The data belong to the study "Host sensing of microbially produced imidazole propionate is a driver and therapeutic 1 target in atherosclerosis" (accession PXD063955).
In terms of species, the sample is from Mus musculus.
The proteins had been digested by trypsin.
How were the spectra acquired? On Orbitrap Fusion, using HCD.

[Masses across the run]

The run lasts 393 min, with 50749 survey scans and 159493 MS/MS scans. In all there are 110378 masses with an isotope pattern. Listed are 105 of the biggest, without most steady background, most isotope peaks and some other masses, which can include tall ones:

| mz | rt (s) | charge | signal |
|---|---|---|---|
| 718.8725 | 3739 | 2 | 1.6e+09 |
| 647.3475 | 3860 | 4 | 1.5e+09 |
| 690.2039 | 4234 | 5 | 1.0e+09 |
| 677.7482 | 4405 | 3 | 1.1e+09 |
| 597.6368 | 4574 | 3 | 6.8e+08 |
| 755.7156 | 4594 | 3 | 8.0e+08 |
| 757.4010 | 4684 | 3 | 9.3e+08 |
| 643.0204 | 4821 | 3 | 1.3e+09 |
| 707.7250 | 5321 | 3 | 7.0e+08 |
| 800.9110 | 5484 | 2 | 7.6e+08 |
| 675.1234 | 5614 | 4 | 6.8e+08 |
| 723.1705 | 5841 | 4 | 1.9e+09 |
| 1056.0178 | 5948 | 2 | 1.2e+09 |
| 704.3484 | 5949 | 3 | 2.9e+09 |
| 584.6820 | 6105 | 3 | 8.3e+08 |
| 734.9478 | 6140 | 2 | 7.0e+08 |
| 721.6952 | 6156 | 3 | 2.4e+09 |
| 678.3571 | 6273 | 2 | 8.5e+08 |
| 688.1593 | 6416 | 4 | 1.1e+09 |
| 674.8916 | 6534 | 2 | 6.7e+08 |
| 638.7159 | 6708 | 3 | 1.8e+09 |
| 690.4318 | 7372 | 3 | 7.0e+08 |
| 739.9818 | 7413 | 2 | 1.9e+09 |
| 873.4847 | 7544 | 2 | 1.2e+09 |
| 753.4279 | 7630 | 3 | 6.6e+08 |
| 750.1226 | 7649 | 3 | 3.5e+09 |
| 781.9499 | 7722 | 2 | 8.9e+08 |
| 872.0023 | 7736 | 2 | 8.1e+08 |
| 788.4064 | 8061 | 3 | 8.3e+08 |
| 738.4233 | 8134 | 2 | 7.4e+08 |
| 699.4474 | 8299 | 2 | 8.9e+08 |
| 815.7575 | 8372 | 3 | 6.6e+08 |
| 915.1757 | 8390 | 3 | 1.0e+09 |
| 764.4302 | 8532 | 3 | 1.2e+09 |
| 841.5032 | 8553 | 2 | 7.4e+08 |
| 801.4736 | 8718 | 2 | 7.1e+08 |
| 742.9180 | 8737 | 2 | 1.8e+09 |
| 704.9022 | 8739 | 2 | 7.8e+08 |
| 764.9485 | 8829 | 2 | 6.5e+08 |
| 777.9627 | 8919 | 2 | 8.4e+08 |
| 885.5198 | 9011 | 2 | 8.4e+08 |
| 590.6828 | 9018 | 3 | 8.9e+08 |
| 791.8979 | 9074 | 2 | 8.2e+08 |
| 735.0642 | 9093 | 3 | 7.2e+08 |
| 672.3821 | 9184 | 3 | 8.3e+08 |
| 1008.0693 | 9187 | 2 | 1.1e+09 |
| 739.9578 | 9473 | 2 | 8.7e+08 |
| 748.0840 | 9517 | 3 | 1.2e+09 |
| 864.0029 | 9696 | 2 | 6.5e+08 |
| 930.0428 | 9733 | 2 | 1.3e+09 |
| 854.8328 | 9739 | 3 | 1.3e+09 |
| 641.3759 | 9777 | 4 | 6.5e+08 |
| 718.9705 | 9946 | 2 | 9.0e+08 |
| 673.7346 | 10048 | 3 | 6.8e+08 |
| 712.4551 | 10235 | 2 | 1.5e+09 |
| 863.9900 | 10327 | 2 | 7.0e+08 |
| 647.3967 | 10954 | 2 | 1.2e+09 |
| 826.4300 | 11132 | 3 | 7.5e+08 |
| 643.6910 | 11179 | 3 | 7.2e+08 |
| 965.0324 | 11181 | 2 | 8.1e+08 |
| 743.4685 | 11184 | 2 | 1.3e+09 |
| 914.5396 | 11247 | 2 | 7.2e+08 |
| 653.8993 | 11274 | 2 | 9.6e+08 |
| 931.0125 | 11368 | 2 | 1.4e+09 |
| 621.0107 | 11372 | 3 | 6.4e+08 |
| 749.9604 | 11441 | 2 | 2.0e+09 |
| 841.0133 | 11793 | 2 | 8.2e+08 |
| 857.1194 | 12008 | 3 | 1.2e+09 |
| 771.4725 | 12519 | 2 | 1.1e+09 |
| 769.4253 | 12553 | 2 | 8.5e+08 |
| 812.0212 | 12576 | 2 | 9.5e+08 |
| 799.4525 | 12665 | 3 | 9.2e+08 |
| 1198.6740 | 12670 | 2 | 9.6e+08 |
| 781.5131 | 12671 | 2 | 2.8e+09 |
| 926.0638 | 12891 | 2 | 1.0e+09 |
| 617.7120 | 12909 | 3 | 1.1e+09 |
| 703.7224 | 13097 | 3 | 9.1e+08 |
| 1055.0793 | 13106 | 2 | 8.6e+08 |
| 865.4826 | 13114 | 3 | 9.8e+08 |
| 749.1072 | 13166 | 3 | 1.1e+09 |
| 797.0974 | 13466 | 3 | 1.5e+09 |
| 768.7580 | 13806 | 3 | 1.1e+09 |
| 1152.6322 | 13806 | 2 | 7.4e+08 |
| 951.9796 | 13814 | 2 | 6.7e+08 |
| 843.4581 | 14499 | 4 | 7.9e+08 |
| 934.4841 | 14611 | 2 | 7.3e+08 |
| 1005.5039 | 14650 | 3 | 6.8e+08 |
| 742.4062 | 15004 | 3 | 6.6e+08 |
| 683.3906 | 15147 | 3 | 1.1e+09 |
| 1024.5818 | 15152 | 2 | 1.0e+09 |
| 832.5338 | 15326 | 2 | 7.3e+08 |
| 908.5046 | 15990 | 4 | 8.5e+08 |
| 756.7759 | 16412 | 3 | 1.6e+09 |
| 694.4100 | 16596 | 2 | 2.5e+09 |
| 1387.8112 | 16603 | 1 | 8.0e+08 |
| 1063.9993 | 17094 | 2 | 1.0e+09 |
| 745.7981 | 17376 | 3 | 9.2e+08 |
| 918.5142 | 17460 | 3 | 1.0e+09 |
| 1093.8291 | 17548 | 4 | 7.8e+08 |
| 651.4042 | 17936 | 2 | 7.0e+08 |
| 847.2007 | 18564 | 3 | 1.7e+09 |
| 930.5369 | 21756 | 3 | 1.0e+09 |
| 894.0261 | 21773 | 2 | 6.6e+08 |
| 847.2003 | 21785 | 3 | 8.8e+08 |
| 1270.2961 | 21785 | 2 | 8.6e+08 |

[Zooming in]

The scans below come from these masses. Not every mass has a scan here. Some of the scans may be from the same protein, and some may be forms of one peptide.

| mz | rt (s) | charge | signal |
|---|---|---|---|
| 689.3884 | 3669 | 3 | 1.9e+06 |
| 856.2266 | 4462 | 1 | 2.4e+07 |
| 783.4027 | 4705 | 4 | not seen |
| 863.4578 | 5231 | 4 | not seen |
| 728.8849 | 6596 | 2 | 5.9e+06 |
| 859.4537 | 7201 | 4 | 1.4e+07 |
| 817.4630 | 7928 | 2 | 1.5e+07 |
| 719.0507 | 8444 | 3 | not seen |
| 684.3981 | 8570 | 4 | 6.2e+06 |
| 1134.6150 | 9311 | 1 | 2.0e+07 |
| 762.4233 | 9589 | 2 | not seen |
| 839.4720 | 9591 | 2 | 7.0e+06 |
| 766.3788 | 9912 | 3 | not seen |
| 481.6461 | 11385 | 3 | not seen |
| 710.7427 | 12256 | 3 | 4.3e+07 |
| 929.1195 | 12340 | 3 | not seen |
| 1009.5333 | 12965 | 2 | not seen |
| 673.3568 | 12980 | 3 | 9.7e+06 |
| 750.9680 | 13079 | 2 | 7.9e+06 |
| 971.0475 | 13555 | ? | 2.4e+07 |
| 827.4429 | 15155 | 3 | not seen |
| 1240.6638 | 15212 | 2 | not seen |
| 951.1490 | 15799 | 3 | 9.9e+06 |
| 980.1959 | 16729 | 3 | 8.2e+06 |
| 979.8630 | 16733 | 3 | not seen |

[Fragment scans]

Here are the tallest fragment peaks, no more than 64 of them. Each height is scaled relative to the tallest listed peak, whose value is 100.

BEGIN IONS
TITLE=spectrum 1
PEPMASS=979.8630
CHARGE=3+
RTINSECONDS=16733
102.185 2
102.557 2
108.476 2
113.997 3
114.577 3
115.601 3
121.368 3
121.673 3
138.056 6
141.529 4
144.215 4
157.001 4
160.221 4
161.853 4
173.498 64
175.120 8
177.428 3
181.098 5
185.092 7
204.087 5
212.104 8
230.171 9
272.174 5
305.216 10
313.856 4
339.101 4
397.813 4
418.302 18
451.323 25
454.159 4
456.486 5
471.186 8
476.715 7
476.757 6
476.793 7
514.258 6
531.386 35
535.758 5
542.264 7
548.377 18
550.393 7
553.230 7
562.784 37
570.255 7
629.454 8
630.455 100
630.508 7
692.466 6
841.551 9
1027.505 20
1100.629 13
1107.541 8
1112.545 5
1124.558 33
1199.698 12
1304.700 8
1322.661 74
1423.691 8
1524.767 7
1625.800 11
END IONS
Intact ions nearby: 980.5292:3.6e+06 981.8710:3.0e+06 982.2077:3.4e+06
Proposed sequence: (tmtpro)-LIVPNSN(deam)GVITTTPTPPGQYFYPR
Estimated probability: 0.90
Competing matches: none found
Protein: Transcription factor JunB (Junb, P09450)
Assigned peaks: 630.455 b(3), 1322.661 y(11), 562.784 y(9)++, 531.386 b(2), 1124.558 y(9), 1027.505 y(8), 418.302 b(1), 1100.629 b(8), 1199.698 b(9), 1625.800 y(14), 305.216 tag ion, 841.551 b(5), 1107.541 y(9)-NH3, 175.120 y(1), 212.104 int PN, 471.186 int PNSN(deam)G, 570.255 int PNSN(deam)GV, 1524.767 y(13), 514.258 y(8)++, 272.174 y(2)

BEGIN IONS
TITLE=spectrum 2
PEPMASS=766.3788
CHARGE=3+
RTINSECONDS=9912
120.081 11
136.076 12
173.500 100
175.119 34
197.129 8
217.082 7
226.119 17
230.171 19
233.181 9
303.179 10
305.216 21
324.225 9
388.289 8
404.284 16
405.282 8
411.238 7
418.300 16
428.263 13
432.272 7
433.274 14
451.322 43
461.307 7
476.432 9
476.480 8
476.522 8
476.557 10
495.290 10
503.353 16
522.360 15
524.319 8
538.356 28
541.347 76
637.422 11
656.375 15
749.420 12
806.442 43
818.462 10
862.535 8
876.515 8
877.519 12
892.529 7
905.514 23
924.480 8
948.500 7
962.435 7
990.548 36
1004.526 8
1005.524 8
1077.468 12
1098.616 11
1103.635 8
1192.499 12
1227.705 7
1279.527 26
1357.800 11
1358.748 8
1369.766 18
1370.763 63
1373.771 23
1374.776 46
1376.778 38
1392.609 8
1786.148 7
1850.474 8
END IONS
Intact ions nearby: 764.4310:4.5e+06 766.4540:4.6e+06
Proposed sequence: (tmtpro)-VVMDGVISDDEC(cam)QELQR
Estimated probability: 0.90
Competing matches: none found
Protein: Prolyl 3-hydroxylase 1 (P3h1, Q3V1T4)
Assigned peaks: 806.442 b(5), 175.119 y(1), 1279.527 y(10), 905.514 b(6), 305.216 tag ion, 503.353 b(2), 404.284 b(1), 1192.499 y(9), 749.420 b(4), 877.519 a(6), 1077.468 y(8), 303.179 y(2), 1392.609 y(11), 962.435 y(7)
Probably mixed in: (tmtpro)-LLDGDEGPNTGGM(ox)GAYC(cam)PAPQVSK(tmtpro)/4 at m/z 765.38, with 451.322 y(1), 538.356 y(2), 637.422 y(3), 818.462 b(5), 862.535 y(5), 1004.526 b(7)

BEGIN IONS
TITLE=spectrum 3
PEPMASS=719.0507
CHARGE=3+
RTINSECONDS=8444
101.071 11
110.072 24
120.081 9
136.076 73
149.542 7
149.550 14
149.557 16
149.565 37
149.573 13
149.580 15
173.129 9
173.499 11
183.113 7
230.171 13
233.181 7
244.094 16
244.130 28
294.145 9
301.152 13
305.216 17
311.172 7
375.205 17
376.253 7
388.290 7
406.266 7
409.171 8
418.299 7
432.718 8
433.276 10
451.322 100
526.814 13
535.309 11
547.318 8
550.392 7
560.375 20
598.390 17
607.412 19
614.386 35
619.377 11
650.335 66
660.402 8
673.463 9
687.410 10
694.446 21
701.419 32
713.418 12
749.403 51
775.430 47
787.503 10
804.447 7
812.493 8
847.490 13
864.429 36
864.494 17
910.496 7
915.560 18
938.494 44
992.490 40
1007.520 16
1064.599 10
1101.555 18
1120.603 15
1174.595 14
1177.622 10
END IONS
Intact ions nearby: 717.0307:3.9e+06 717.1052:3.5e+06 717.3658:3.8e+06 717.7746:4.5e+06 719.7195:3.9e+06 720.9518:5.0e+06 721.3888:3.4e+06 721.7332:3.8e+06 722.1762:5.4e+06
Proposed sequence: (tmtpro)-QNLDYYQTMSGVK(tmtpro)
Estimated probability: 0.99
Competing matches: none found
Protein: Prolyl 3-hydroxylase 1 (P3h1, Q3V1T4)
Assigned peaks: 451.322 y(1), 136.076 imm. Y, 775.430 b(4), 938.494 b(5), 244.130 int SGV, 694.446 y(4), 607.412 y(3), 1101.555 b(6), 305.216 tag ion, 101.071 imm. Q, 433.276 b(1), 660.402 b(3), 547.318 b(2), 910.496 a(5), 550.392 y(2)

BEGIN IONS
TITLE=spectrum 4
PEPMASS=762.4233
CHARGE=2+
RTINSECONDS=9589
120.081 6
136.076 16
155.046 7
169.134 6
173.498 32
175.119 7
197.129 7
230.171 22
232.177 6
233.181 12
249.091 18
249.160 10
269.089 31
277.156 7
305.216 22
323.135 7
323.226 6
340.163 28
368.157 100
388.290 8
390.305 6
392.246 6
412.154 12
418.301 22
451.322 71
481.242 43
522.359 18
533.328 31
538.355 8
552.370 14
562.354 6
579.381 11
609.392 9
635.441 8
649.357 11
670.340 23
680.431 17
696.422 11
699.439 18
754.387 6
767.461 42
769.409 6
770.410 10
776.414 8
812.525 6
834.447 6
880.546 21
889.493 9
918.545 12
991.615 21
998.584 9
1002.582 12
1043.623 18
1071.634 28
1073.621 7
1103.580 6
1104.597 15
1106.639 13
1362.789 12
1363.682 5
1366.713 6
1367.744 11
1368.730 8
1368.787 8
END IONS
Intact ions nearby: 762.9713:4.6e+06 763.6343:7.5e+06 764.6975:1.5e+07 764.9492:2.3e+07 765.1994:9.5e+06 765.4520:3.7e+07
Proposed sequence: (tmtpro)-DAN(deam)LYISGLPR
Estimated probability: 0.25
Competing matches: (tmtpro)-HAAEMASAK(tmtpro) 0.25
Another sequence also explains some of the peaks.
Protein: ELAV-like protein 1 (Elavl1, P70372), if the peptide is right
Assigned peaks, assuming the first: 305.216 tag ion, 136.076 imm. Y, 1104.597 y(10), 918.545 y(8), 175.119 y(1), 392.246 a(1)

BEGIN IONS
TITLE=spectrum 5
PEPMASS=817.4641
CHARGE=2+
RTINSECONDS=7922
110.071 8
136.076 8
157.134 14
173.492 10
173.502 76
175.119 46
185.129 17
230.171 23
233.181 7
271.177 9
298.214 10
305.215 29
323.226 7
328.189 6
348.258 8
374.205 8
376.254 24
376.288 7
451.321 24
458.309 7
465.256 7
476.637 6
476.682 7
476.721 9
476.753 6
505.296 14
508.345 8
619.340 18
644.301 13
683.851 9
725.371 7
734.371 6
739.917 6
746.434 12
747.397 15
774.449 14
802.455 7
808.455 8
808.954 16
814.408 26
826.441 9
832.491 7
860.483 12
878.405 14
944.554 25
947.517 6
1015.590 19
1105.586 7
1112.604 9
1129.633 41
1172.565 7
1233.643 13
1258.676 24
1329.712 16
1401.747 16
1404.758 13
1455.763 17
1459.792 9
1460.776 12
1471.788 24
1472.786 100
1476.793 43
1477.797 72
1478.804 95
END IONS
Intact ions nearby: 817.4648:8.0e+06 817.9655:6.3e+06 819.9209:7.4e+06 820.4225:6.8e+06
Proposed sequence: (tmtpro)-AENAGLSSAAGLLR
Estimated probability: 0.99
Competing matches: none found
Protein: Transcription factor JunB (Junb, P09450)
Assigned peaks: 175.119 y(1), 1129.633 y(12), 305.215 tag ion, 944.554 y(10), 1258.676 y(13), 376.254 b(1), 1015.590 y(11), 619.340 b(3), 808.954 precursor-NH3++, 1329.712 b(12)-NH3, 747.397 b(5), 774.449 y(8), 505.296 b(2), 1233.643 b(11), 860.483 b(6), 1112.604 y(12)-NH3, 271.177 y(2)-NH3, 348.258 a(1), 808.455 precursor-H2O++, 1105.586 b(9), 458.309 y(4), 832.491 a(6), 947.517 b(7)

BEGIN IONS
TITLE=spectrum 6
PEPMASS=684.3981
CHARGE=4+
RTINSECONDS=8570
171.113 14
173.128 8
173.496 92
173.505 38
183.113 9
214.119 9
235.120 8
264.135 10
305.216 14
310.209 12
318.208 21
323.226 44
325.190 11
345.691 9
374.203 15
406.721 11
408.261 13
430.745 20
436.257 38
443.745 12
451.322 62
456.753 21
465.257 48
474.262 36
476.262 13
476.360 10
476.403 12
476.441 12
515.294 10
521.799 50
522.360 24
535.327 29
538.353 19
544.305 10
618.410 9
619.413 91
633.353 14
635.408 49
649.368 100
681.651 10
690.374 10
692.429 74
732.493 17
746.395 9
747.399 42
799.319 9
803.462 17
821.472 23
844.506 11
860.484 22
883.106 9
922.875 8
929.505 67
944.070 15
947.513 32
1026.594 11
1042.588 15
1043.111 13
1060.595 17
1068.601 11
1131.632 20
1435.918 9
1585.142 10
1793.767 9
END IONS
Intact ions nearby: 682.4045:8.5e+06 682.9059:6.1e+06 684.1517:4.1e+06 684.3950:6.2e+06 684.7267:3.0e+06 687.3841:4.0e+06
Relative to scan 5, the neutral mass is about 1100.65 Da heavier. The peaks in common include that scan's b(5), b(6) and b(7).
Proposed sequence: (tmtpro)-AENAGLSSAAGLLREQVAQLK(tmtpro)
Estimated probability: 0.90
Competing matches: none found
Protein: Transcription factor JunB (Junb, P09450)
Assigned peaks: 929.505 b(7)-H2O, 451.322 y(1), 747.399 b(5), 947.513 b(7), 860.484 b(6), 305.216 tag ion, 690.374 b(4)
Probably mixed in: (tmtpro)-EAGAGGLSIAVEGPSK(tmtpro)/3 at m/z 684.39, with 538.353 y(2), 633.353 b(4), 635.408 y(3), 692.429 y(4), 821.472 y(5), 1060.595 b(9), 1131.632 b(10)

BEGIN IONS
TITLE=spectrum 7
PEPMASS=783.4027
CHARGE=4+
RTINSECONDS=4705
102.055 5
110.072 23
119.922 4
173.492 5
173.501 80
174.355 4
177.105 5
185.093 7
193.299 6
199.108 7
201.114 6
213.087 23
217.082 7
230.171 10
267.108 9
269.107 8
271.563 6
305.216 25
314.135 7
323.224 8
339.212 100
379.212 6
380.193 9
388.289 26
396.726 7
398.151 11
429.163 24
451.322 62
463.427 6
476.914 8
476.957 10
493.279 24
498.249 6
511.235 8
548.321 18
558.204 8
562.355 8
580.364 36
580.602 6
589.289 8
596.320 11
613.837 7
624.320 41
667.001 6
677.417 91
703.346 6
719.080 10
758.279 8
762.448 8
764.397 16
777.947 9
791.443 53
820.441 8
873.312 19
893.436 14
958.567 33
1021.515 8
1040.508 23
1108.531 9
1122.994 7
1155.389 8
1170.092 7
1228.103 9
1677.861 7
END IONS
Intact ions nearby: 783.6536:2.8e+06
Proposed sequence: ILEHMPVSNQK(tmtpro)PDTDEAEDPEK(tmtpro)
Estimated probability: 0.90
Competing matches: none found
Protein: Probable ATP-dependent RNA helicase DDX23 (Ddx23, D3Z0M9)
Assigned peaks: 339.212 y(3)++, 677.417 y(3), 451.322 y(1), 791.443 b(11)++, 624.320 b(5), 580.364 y(2), 958.567 int PVSNQK(tmtpro), 305.216 tag ion, 429.163 int PDTD, 493.279 b(4), 213.087 int PD, 110.072 imm. H, 398.151 int EHM, 596.320 a(5), 380.193 int LEH, 267.108 int EH, 1021.515 b(9), 562.355 y(2)-H2O, 820.441 b(7), 762.448 int SNQK(tmtpro), 511.235 int LEHM, 269.107 int HM, 558.204 int PDTDE, 1170.092 b(18)++, 314.135 int PDT, 185.093 int PD-CO, 396.726 y(4)++, 217.082 int DT, 102.055 imm. E

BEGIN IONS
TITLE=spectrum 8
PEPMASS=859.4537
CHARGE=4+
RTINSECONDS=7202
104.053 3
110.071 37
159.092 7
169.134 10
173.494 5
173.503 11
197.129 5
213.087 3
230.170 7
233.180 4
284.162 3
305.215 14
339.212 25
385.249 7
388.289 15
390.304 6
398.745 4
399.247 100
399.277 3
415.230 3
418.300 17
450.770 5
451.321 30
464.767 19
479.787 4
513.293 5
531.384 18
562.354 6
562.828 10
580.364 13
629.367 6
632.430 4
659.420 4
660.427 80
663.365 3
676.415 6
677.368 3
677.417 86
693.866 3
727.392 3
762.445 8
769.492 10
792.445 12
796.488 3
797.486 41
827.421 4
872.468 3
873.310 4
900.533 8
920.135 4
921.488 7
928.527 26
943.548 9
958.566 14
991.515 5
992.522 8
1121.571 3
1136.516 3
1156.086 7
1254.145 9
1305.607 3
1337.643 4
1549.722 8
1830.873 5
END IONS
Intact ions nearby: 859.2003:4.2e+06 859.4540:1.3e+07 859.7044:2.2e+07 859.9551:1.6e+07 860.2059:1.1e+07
Against scan 7, this peptide measures about 304.20 Da heavier. The peaks in common include scan 7's y(1), y(2), y(3) and y(3)++. Shifted by that mass, divided by the ion's charge: that scan's b(4) to 797.486, b(5) to 928.527, b(11)++ to 943.548.
Proposed sequence: (tmtpro)-ILEHMPVSNQK(tmtpro)PDTDEAEDPEK(tmtpro)
Estimated probability: 0.99
Competing matches: none found
Protein: Probable ATP-dependent RNA helicase DDX23 (Ddx23, D3Z0M9)
Assigned peaks: 399.247 b(4)++, 677.417 y(3), 660.427 b(3), 797.486 b(4), 110.071 imm. H, 451.321 y(1), 928.527 b(5), 339.212 y(3)++, 464.767 b(5)++, 531.384 b(2), 418.300 b(1), 958.566 int PVSNQK(tmtpro), 305.215 tag ion, 580.364 y(2), 792.445 y(4), 769.492 a(4), 169.134 int PV-CO, 562.828 b(7)++, 1254.145 y(17)++, 943.548 b(11)++, 762.445 int SNQK(tmtpro), 900.533 a(5), 992.522 y(6), 1549.722 y(11), 921.488 y(5), 1156.086 y(15)++, 629.367 b(11)+++, 562.354 y(2)-H2O, 390.304 a(1), 197.129 int PV, 513.293 b(6)++, 991.515 y(12)++, 632.430 a(3), 1337.643 y(9), 920.135 b(19)+++, 1121.571 y(7), 104.053 imm. M, 663.365 b(9)++, 727.392 b(10)++, 284.162 int PVS, 213.087 int PD

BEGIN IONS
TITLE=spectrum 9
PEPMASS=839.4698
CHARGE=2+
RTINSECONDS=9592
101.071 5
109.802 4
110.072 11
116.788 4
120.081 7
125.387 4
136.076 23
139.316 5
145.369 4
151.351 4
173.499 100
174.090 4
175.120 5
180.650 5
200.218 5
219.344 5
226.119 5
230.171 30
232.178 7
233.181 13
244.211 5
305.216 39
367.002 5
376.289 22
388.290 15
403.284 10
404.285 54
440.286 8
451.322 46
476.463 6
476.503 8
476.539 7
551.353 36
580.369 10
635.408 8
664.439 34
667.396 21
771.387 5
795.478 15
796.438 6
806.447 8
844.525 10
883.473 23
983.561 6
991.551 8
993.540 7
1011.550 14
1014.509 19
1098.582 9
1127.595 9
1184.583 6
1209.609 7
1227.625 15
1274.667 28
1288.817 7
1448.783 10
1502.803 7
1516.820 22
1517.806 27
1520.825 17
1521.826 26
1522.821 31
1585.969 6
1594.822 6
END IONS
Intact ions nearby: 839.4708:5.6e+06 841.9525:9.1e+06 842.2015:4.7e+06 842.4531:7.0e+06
Proposed sequence: (tmtpro)-VFLMSESEK(tmtpro)
Estimated probability: 0.99
Competing matches: none found
Protein: Probable ATP-dependent RNA helicase DDX23 (Ddx23, D3Z0M9)
Assigned peaks: 404.285 b(1), 451.322 y(1), 305.216 tag ion, 551.353 b(2), 664.439 b(3), 1274.667 y(8), 883.473 y(5), 376.289 a(1), 667.396 y(3), 1014.509 y(6), 795.478 b(4), 1227.625 b(8), 1011.550 b(6), 580.369 y(2), 1127.595 y(7), 1098.582 b(7), 1209.609 b(8)-H2O, 993.540 b(6)-H2O, 120.081 imm. F, 796.438 y(4), 983.561 a(6)

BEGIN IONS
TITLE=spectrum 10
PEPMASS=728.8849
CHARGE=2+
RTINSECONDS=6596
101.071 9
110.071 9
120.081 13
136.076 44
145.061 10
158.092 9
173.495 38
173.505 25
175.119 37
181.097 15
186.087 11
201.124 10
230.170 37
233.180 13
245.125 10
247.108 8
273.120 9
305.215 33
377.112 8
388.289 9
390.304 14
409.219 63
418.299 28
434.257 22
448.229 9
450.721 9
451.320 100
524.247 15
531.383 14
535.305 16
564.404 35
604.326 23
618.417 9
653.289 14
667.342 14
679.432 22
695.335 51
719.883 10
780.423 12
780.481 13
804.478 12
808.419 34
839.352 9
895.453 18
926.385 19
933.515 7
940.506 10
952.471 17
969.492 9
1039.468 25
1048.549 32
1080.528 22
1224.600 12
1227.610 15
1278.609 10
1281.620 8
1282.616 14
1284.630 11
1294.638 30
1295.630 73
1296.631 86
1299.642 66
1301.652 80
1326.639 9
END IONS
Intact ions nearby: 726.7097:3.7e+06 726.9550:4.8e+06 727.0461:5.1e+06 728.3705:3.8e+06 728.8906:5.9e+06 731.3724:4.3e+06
Proposed sequence: (tmtpro)-LISGEEDFSR
Estimated probability: 0.99
Competing matches: none found
Protein: DCN1-like protein 5 (Dcun1d5, Q9CXV9)
Assigned peaks: 409.219 y(3), 175.119 y(1), 305.215 tag ion, 1048.549 b(7), 418.299 b(1), 1039.468 y(9), 926.385 y(8), 524.247 y(4), 531.383 b(2), 653.289 y(5), 390.304 a(1), 120.081 imm. F, 804.478 b(5), 719.883 precursor-H2O++, 245.125 y(2)-NH3, 158.092 y(1)-NH3, 839.352 y(7), 618.417 b(3), 933.515 b(6)
Probably mixed in: (tmtpro)-ETC(cam)LSGQYC(cam)TDIK(tmtpro)/3 at m/z 728.37, with 451.320 y(1), 535.305 b(2), 564.404 y(2), 679.432 y(3), 695.335 b(3), 780.481 y(4), 808.419 b(4), 895.453 b(5), 940.506 y(5), 952.471 b(6), 1080.528 b(7)

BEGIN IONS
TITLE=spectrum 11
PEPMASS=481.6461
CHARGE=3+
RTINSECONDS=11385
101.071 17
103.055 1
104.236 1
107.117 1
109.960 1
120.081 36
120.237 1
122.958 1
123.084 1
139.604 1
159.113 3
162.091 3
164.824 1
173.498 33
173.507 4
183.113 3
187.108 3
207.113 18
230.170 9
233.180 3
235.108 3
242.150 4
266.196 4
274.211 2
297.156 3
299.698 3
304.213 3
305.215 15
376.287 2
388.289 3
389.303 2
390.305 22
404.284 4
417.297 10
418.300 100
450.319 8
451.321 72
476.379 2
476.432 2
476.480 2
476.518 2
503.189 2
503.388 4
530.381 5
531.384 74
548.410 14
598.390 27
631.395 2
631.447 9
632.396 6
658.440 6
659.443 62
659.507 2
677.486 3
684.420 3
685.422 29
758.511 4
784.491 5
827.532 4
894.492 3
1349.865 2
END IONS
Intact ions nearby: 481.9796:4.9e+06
Proposed sequence: (tmtpro)-ILQVSFK(tmtpro)
Estimated probability: 0.99
Competing matches: none found
Protein: ELAV-like protein 1 (Elavl1, P70372)
Assigned peaks: 418.300 b(1), 531.384 b(2), 451.321 y(1), 659.443 b(3), 120.081 imm. F, 685.422 y(3), 598.390 y(2), 390.305 a(1), 207.113 int SF-CO, 101.071 imm. Q, 305.215 tag ion, 631.447 a(3), 784.491 y(4), 827.532 b(5)-H2O, 242.150 int LQ, 758.511 b(4), 503.388 a(2), 235.108 int SF, 187.108 int VS, 159.113 int VS-CO, 299.698 y(2)++

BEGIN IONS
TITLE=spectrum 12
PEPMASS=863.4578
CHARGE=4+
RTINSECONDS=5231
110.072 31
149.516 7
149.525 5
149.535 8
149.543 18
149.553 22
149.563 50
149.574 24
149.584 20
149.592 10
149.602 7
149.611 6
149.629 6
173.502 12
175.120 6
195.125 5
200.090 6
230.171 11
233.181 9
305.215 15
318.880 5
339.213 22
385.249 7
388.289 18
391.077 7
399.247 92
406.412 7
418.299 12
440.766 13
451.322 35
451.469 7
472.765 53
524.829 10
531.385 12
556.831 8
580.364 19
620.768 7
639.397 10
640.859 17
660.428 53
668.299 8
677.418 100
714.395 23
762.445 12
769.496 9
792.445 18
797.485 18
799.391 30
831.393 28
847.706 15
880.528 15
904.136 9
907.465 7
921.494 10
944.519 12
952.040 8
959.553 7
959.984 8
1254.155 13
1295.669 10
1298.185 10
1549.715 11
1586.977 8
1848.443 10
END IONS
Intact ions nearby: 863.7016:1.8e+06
Relative to scan 8, this peptide measures about 16.02 Da heavier. Shared peaks include scan 8's y(1), y(2), y(3), y(3)++, y(4), y(5), y(11) and y(17)++. Moved by the same mass, divided by the ion's charge: that scan's b(5)++ to 472.765.
Proposed sequence: (tmtpro)-ILEHM(ox)PVSNQK(tmtpro)PDTDEAEDPEK(tmtpro)
Estimated probability: 0.90
Competing matches: none found
Protein: Probable ATP-dependent RNA helicase DDX23 (Ddx23, D3Z0M9)
Assigned peaks: 677.418 y(3), 399.247 b(4)++, 660.428 b(3), 472.765 b(5)++, 451.322 y(1), 110.072 imm. H, 339.213 y(3)++, 580.364 y(2), 797.485 b(4), 792.445 y(4), 305.215 tag ion, 880.528 b(5)-CH4SO, 1254.155 y(17)++, 762.445 int SNQK(tmtpro), 944.519 b(5), 531.385 b(2), 418.299 b(1), 1549.715 y(11), 921.494 y(5), 769.496 a(4)

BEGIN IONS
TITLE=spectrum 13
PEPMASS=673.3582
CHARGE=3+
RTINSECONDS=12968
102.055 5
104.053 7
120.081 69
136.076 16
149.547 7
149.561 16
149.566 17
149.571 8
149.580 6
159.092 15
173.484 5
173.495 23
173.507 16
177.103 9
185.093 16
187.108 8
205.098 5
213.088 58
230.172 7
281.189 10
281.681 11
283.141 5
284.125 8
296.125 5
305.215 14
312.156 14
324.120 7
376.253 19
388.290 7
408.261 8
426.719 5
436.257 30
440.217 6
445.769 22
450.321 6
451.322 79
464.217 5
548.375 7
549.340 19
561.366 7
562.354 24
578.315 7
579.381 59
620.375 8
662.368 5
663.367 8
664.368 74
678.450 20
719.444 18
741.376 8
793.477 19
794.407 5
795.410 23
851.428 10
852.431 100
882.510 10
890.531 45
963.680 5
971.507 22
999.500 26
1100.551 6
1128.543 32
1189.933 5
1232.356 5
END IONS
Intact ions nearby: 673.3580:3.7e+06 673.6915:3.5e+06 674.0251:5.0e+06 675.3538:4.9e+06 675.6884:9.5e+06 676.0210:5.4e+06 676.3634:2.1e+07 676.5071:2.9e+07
Proposed sequence: (tmtpro)-MIDMGFEPDVQK(tmtpro)
Estimated probability: 0.99
Competing matches: none found
Protein: Probable ATP-dependent RNA helicase DDX23 (Ddx23, D3Z0M9)
Assigned peaks: 852.431 b(5), 451.322 y(1), 664.368 b(3), 120.081 imm. F, 579.381 y(2), 213.088 int PD, 890.531 y(5), 1128.543 b(7), 436.257 b(1), 999.500 b(6), 562.354 y(2)-NH3, 795.410 b(4), 971.507 a(6), 445.769 y(5)++, 678.450 y(3), 549.340 b(2), 793.477 y(4), 185.093 int PD-CO, 312.156 int PDV, 305.215 tag ion, 281.681 y(2)-NH3++, 177.103 int GF-CO, 408.261 a(1), 561.366 y(2)-H2O, 104.053 imm. M, 440.217 int PDVQ, 1100.551 a(7), 205.098 int GF, 102.055 imm. E

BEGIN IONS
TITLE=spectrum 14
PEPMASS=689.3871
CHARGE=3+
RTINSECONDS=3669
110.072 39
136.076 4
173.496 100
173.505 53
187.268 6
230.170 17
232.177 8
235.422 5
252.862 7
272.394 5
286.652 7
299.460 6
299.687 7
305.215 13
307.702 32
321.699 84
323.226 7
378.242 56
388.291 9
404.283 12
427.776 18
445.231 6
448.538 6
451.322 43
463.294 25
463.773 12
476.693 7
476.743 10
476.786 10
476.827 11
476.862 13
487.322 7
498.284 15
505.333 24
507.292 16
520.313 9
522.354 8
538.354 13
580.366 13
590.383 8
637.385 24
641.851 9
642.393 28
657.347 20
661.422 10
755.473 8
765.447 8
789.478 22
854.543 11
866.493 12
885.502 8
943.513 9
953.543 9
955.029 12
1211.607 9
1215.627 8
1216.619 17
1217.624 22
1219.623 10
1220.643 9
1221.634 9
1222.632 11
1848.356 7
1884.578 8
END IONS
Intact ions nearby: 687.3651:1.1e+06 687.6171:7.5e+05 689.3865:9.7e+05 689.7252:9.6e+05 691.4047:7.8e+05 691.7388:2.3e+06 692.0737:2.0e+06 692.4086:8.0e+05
Proposed sequence: (tmtpro)-VTHLVANC(cam)TQGEK(tmtpro) as its M+1 isotope
Estimated probability: 0.99
Competing matches: none found
Protein: Protein ECT2 (Ect2, Q07139)
Assigned peaks: 321.699 b(3)++, 378.242 b(4)++, 451.322 y(1), 110.072 imm. H, 642.393 b(3), 463.294 b(6)++, 505.333 b(2), 637.385 y(3), 427.776 b(5)++, 580.366 y(2), 305.215 tag ion, 404.283 b(1), 866.493 y(5), 854.543 b(5), 520.313 b(7)++, 641.851 b(9)-H2O++, 1211.607 y(8), 755.473 b(4), 765.447 y(4), 487.322 b(2)-H2O

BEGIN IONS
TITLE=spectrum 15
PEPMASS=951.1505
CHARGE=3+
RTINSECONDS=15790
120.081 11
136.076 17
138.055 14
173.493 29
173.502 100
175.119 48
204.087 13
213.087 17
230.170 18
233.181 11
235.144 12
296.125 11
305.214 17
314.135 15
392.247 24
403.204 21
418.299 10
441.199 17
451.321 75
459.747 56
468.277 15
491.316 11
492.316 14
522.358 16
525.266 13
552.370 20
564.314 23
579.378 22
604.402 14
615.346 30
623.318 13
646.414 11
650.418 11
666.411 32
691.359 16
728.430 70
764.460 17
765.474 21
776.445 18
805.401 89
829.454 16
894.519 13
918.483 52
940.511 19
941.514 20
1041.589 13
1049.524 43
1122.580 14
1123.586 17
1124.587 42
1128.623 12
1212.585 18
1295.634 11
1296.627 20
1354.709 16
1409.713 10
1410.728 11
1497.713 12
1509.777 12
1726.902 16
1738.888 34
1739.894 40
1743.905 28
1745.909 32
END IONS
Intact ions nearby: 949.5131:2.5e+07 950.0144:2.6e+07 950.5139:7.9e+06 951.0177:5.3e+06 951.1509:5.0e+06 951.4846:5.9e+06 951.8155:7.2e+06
Proposed sequence: (tmtpro)-ADAENLMYVADPESFEVNTK(tmtpro)
Estimated probability: 0.99
Competing matches: none found
Protein: Protein ECT2 (Ect2, Q07139)
Assigned peaks: 805.401 b(5), 451.321 y(1), 918.483 b(6), 1049.524 b(7), 666.411 y(3), 765.474 y(4), 552.370 y(2), 1212.585 b(8), 305.214 tag ion, 136.076 imm. Y, 691.359 b(4), 1354.709 y(9), 314.135 int PES, 1041.589 y(6), 894.519 y(5), 1128.623 y(7), 1497.713 b(11), 120.081 imm. F, 296.125 int PES-H2O

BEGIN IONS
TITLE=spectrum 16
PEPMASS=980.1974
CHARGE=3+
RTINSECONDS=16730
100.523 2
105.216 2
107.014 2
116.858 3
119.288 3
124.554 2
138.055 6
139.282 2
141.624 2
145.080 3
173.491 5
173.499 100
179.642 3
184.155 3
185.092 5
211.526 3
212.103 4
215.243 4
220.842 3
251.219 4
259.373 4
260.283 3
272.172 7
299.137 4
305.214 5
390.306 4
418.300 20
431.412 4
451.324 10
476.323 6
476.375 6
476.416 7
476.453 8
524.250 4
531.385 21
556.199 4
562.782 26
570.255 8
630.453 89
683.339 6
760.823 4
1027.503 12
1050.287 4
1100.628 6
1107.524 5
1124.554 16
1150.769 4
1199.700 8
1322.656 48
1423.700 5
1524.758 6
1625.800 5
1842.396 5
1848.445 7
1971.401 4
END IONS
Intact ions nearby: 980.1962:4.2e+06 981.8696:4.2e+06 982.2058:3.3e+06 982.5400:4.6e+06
Proposed sequence: (tmtpro)-LIVPNSN(deam)GVITTTPTPPGQYFYPR as its M+1 isotope
Estimated probability: 0.80
Competing matches: (tmtpro)-LIVPN(deam)SNGVITTTPTPPGQYFYPR as its M+1 isotope 0.10
Protein: Transcription factor JunB (Junb, P09450)
Assigned peaks, assuming the first: 630.453 b(3), 1322.656 y(11), 562.782 y(9)++, 531.385 b(2), 418.300 b(1), 1124.554 y(9), 1027.503 y(8), 570.255 int PNSN(deam)GV, 1199.700 b(9), 272.172 y(2), 1524.758 y(13), 1100.628 b(8), 1625.800 y(14), 1423.700 y(12), 1107.524 y(9)-NH3, 305.214 tag ion, 212.103 int PN, 299.137 int PNS, 390.306 a(1)

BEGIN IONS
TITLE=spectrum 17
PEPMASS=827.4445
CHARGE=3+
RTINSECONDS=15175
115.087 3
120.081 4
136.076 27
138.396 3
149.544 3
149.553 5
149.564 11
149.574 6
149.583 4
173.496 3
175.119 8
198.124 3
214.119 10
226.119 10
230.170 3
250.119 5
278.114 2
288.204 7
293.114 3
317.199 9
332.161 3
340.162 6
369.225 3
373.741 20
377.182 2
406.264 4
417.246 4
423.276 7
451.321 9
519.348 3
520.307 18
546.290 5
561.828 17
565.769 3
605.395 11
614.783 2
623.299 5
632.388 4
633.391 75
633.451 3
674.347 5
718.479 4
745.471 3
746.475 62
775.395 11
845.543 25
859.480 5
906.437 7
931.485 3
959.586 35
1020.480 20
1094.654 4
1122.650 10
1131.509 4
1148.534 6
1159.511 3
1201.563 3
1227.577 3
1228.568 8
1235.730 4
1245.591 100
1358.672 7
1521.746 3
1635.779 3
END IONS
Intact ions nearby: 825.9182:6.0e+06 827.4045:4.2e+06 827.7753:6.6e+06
Proposed sequence: (tmtpro)-TNLIVNYLPQNMTQEELR
Estimated probability: 0.99
Competing matches: none found
Protein: ELAV-like protein 1 (Elavl1, P70372)
Assigned peaks: 1245.591 y(10), 633.391 b(3), 746.475 b(4), 959.586 b(6), 136.076 imm. Y, 845.543 b(5), 1020.480 y(8), 520.307 b(2), 775.395 y(6), 605.395 a(3), 1122.650 b(7), 214.119 int VN, 226.119 int PQ, 175.119 y(1), 1228.568 y(10)-NH3, 288.204 y(2), 1358.672 y(11), 906.437 y(7), 340.162 int PQN, 1148.534 y(9), 250.119 int NY-CO, 623.299 y(10)++, 674.347 y(5), 546.290 y(4), 1131.509 y(9)-NH3, 718.479 a(4), 1235.730 b(8), 406.264 b(1), 1094.654 a(7), 417.246 y(3), 198.124 int PQ-CO, 1227.577 y(10)-H2O, 1635.779 y(13), 1521.746 y(12), 565.769 y(9)-H2O++, 377.182 int VNY, 614.783 y(10)-NH3++, 278.114 int NY

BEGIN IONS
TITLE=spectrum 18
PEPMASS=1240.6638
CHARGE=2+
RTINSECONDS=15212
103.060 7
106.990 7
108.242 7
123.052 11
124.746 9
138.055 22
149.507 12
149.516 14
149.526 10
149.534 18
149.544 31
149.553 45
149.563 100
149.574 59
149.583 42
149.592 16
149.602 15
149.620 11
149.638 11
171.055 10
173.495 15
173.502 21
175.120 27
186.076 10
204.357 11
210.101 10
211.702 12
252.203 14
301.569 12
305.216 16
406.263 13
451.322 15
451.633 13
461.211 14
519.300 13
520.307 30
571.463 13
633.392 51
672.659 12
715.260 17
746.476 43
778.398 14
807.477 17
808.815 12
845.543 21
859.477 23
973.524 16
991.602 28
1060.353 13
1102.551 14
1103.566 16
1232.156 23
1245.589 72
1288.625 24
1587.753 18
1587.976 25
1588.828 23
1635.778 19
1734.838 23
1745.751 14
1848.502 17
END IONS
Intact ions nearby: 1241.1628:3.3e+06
Same neutral mass as scan 17, in a different charge state. Shared peaks include that scan's b(1), b(2), b(3), b(4), b(5), y(1), y(10) and y(13).
Proposed sequence: (tmtpro)-TNLIVNYLPQNMTQEELR
Estimated probability: 0.90
Competing matches: none found
Protein: ELAV-like protein 1 (Elavl1, P70372)
Assigned peaks: 1245.589 y(10), 633.392 b(3), 746.476 b(4), 520.307 b(2), 175.120 y(1), 1734.838 y(14), 1232.156 precursor-NH3++, 845.543 b(5), 1635.778 y(13), 305.216 tag ion, 406.263 b(1)

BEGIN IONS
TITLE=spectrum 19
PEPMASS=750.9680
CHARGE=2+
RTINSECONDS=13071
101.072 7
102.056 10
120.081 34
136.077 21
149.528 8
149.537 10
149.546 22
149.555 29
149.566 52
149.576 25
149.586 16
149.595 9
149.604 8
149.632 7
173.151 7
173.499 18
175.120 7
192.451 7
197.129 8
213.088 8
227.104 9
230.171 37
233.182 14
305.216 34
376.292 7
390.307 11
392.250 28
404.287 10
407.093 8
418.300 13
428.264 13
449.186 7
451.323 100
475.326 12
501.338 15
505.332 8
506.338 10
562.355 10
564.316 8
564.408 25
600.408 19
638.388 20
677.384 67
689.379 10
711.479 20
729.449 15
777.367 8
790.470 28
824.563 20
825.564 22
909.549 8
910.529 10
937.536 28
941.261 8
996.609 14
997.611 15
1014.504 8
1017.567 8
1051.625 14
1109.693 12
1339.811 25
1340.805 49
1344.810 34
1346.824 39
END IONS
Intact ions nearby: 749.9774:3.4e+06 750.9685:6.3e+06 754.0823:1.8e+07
Proposed sequence: (tmtpro)-SIGDIFLK(tmtpro)
Estimated probability: 0.99
Competing matches: none found
Protein: Protein ECT2 (Ect2, Q07139)
Assigned peaks: 451.323 y(1), 677.384 b(4), 305.216 tag ion, 120.081 imm. F, 790.470 b(5), 392.250 b(1), 937.536 b(6), 564.408 y(2), 824.563 y(4), 711.479 y(3), 997.611 y(6) isotope, 996.609 y(6), 1109.693 y(7), 562.355 b(3), 909.549 a(6), 505.332 b(2)

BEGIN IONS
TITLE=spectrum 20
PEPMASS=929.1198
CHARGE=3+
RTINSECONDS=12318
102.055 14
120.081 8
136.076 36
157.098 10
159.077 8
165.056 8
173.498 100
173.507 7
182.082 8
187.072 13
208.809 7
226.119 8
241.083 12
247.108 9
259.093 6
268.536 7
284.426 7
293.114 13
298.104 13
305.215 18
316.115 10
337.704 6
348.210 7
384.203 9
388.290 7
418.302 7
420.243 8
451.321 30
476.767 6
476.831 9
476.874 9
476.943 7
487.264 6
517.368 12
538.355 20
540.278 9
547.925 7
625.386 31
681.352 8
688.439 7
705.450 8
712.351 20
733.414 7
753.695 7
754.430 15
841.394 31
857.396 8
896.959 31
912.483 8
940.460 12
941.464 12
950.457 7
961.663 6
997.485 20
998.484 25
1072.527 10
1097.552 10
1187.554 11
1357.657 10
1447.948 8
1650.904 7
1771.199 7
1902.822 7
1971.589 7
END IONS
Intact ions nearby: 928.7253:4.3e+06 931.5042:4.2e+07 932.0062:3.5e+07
Proposed sequence: unknown

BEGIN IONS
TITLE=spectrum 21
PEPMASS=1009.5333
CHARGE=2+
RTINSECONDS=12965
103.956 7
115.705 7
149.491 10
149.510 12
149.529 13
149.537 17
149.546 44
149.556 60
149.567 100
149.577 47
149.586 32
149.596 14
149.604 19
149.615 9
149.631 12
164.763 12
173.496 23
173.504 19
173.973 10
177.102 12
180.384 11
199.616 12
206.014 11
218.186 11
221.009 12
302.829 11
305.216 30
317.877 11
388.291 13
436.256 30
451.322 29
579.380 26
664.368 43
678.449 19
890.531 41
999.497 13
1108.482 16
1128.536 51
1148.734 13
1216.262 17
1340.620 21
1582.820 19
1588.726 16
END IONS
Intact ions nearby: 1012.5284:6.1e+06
Same neutral mass as scan 13, in a different charge state and at about the same time. The peaks in common include scan 13's b(1), b(3), b(6), b(7), y(1), y(2), y(3) and y(5).
Proposed sequence: (tmtpro)-MIDMGFEPDVQK(tmtpro)
Estimated probability: 0.99
Competing matches: none found
Protein: Probable ATP-dependent RNA helicase DDX23 (Ddx23, D3Z0M9)
Assigned peaks: 1128.536 b(7), 664.368 b(3), 890.531 y(5), 305.216 tag ion, 436.256 b(1), 451.322 y(1), 579.380 y(2), 1340.620 b(9), 678.449 y(3), 1582.820 y(11), 999.497 b(6)

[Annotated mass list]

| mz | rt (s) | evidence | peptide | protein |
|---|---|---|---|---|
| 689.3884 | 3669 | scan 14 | (tmtpro)-VTHLVANC(cam)TQGEK(tmtpro) as its M+1 isotope | Ect2 |
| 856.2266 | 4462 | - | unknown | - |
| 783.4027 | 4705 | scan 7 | ILEHMPVSNQK(tmtpro)PDTDEAEDPEK(tmtpro) | Ddx23 |
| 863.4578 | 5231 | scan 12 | (tmtpro)-ILEHM(ox)PVSNQK(tmtpro)PDTDEAEDPEK(tmtpro) | Ddx23 |
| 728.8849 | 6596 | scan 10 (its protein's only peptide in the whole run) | (tmtpro)-LISGEEDFSR | Dcun1d5 (rests on one peptide) |
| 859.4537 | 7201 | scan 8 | (tmtpro)-ILEHMPVSNQK(tmtpro)PDTDEAEDPEK(tmtpro) | Ddx23 |
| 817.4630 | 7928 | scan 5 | (tmtpro)-AENAGLSSAAGLLR | Junb |
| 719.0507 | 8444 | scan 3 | (tmtpro)-QNLDYYQTMSGVK(tmtpro) | P3h1 |
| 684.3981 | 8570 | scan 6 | (tmtpro)-AENAGLSSAAGLLREQVAQLK(tmtpro) | Junb |
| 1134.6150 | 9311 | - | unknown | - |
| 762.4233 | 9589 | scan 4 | (tmtpro)-DAN(deam)LYISGLPR (only a guess) | Elavl1, if the peptide is right |
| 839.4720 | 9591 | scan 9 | (tmtpro)-VFLMSESEK(tmtpro) | Ddx23 |
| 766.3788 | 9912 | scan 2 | (tmtpro)-VVMDGVISDDEC(cam)QELQR | P3h1 |
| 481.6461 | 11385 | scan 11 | (tmtpro)-ILQVSFK(tmtpro) | Elavl1 |
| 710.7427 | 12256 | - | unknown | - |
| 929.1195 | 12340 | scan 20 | unknown | - |
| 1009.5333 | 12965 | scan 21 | (tmtpro)-MIDMGFEPDVQK(tmtpro) | Ddx23 |
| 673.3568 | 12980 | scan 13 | (tmtpro)-MIDMGFEPDVQK(tmtpro) | Ddx23 |
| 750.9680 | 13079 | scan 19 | (tmtpro)-SIGDIFLK(tmtpro) | Ect2 |
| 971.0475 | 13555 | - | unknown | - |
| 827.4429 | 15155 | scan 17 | (tmtpro)-TNLIVNYLPQNMTQEELR | Elavl1 |
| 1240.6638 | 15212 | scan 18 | (tmtpro)-TNLIVNYLPQNMTQEELR | Elavl1 |
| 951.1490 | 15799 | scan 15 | (tmtpro)-ADAENLMYVADPESFEVNTK(tmtpro) | Ect2 |
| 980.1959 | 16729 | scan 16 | (tmtpro)-LIVPNSN(deam)GVITTTPTPPGQYFYPR as its M+1 isotope (uncertain) | Junb |
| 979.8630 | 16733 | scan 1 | (tmtpro)-LIVPNSN(deam)GVITTTPTPPGQYFYPR | Junb |

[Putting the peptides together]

- Scans 1, 5, 6 and 16: 3 peptides of Transcription factor JunB (Junb, P09450). These scans cover residues 90-113 and 302-322 of its 344 residues.
- Scans 2 and 3: 2 peptides of Prolyl 3-hydroxylase 1 (P3h1, Q3V1T4). These scans cover residues 184-196 and 475-491 of its 739 residues.
- Scans 7, 8, 9, 12, 13 and 21: 3 peptides of Probable ATP-dependent RNA helicase DDX23 (Ddx23, D3Z0M9). These scans cover residues 553-586 and 642-650 of its 819 residues.
- Scans 11, 17 and 18: 2 peptides of ELAV-like protein 1 (Elavl1, P70372). These scans cover residues 20-37 and 314-320 of its 326 residues. Scan 4 may belong here too.
- Scans 14, 15 and 19: 3 peptides of Protein ECT2 (Ect2, Q07139). These scans cover residues 214-226, 531-538 and 798-817 of its 913 residues.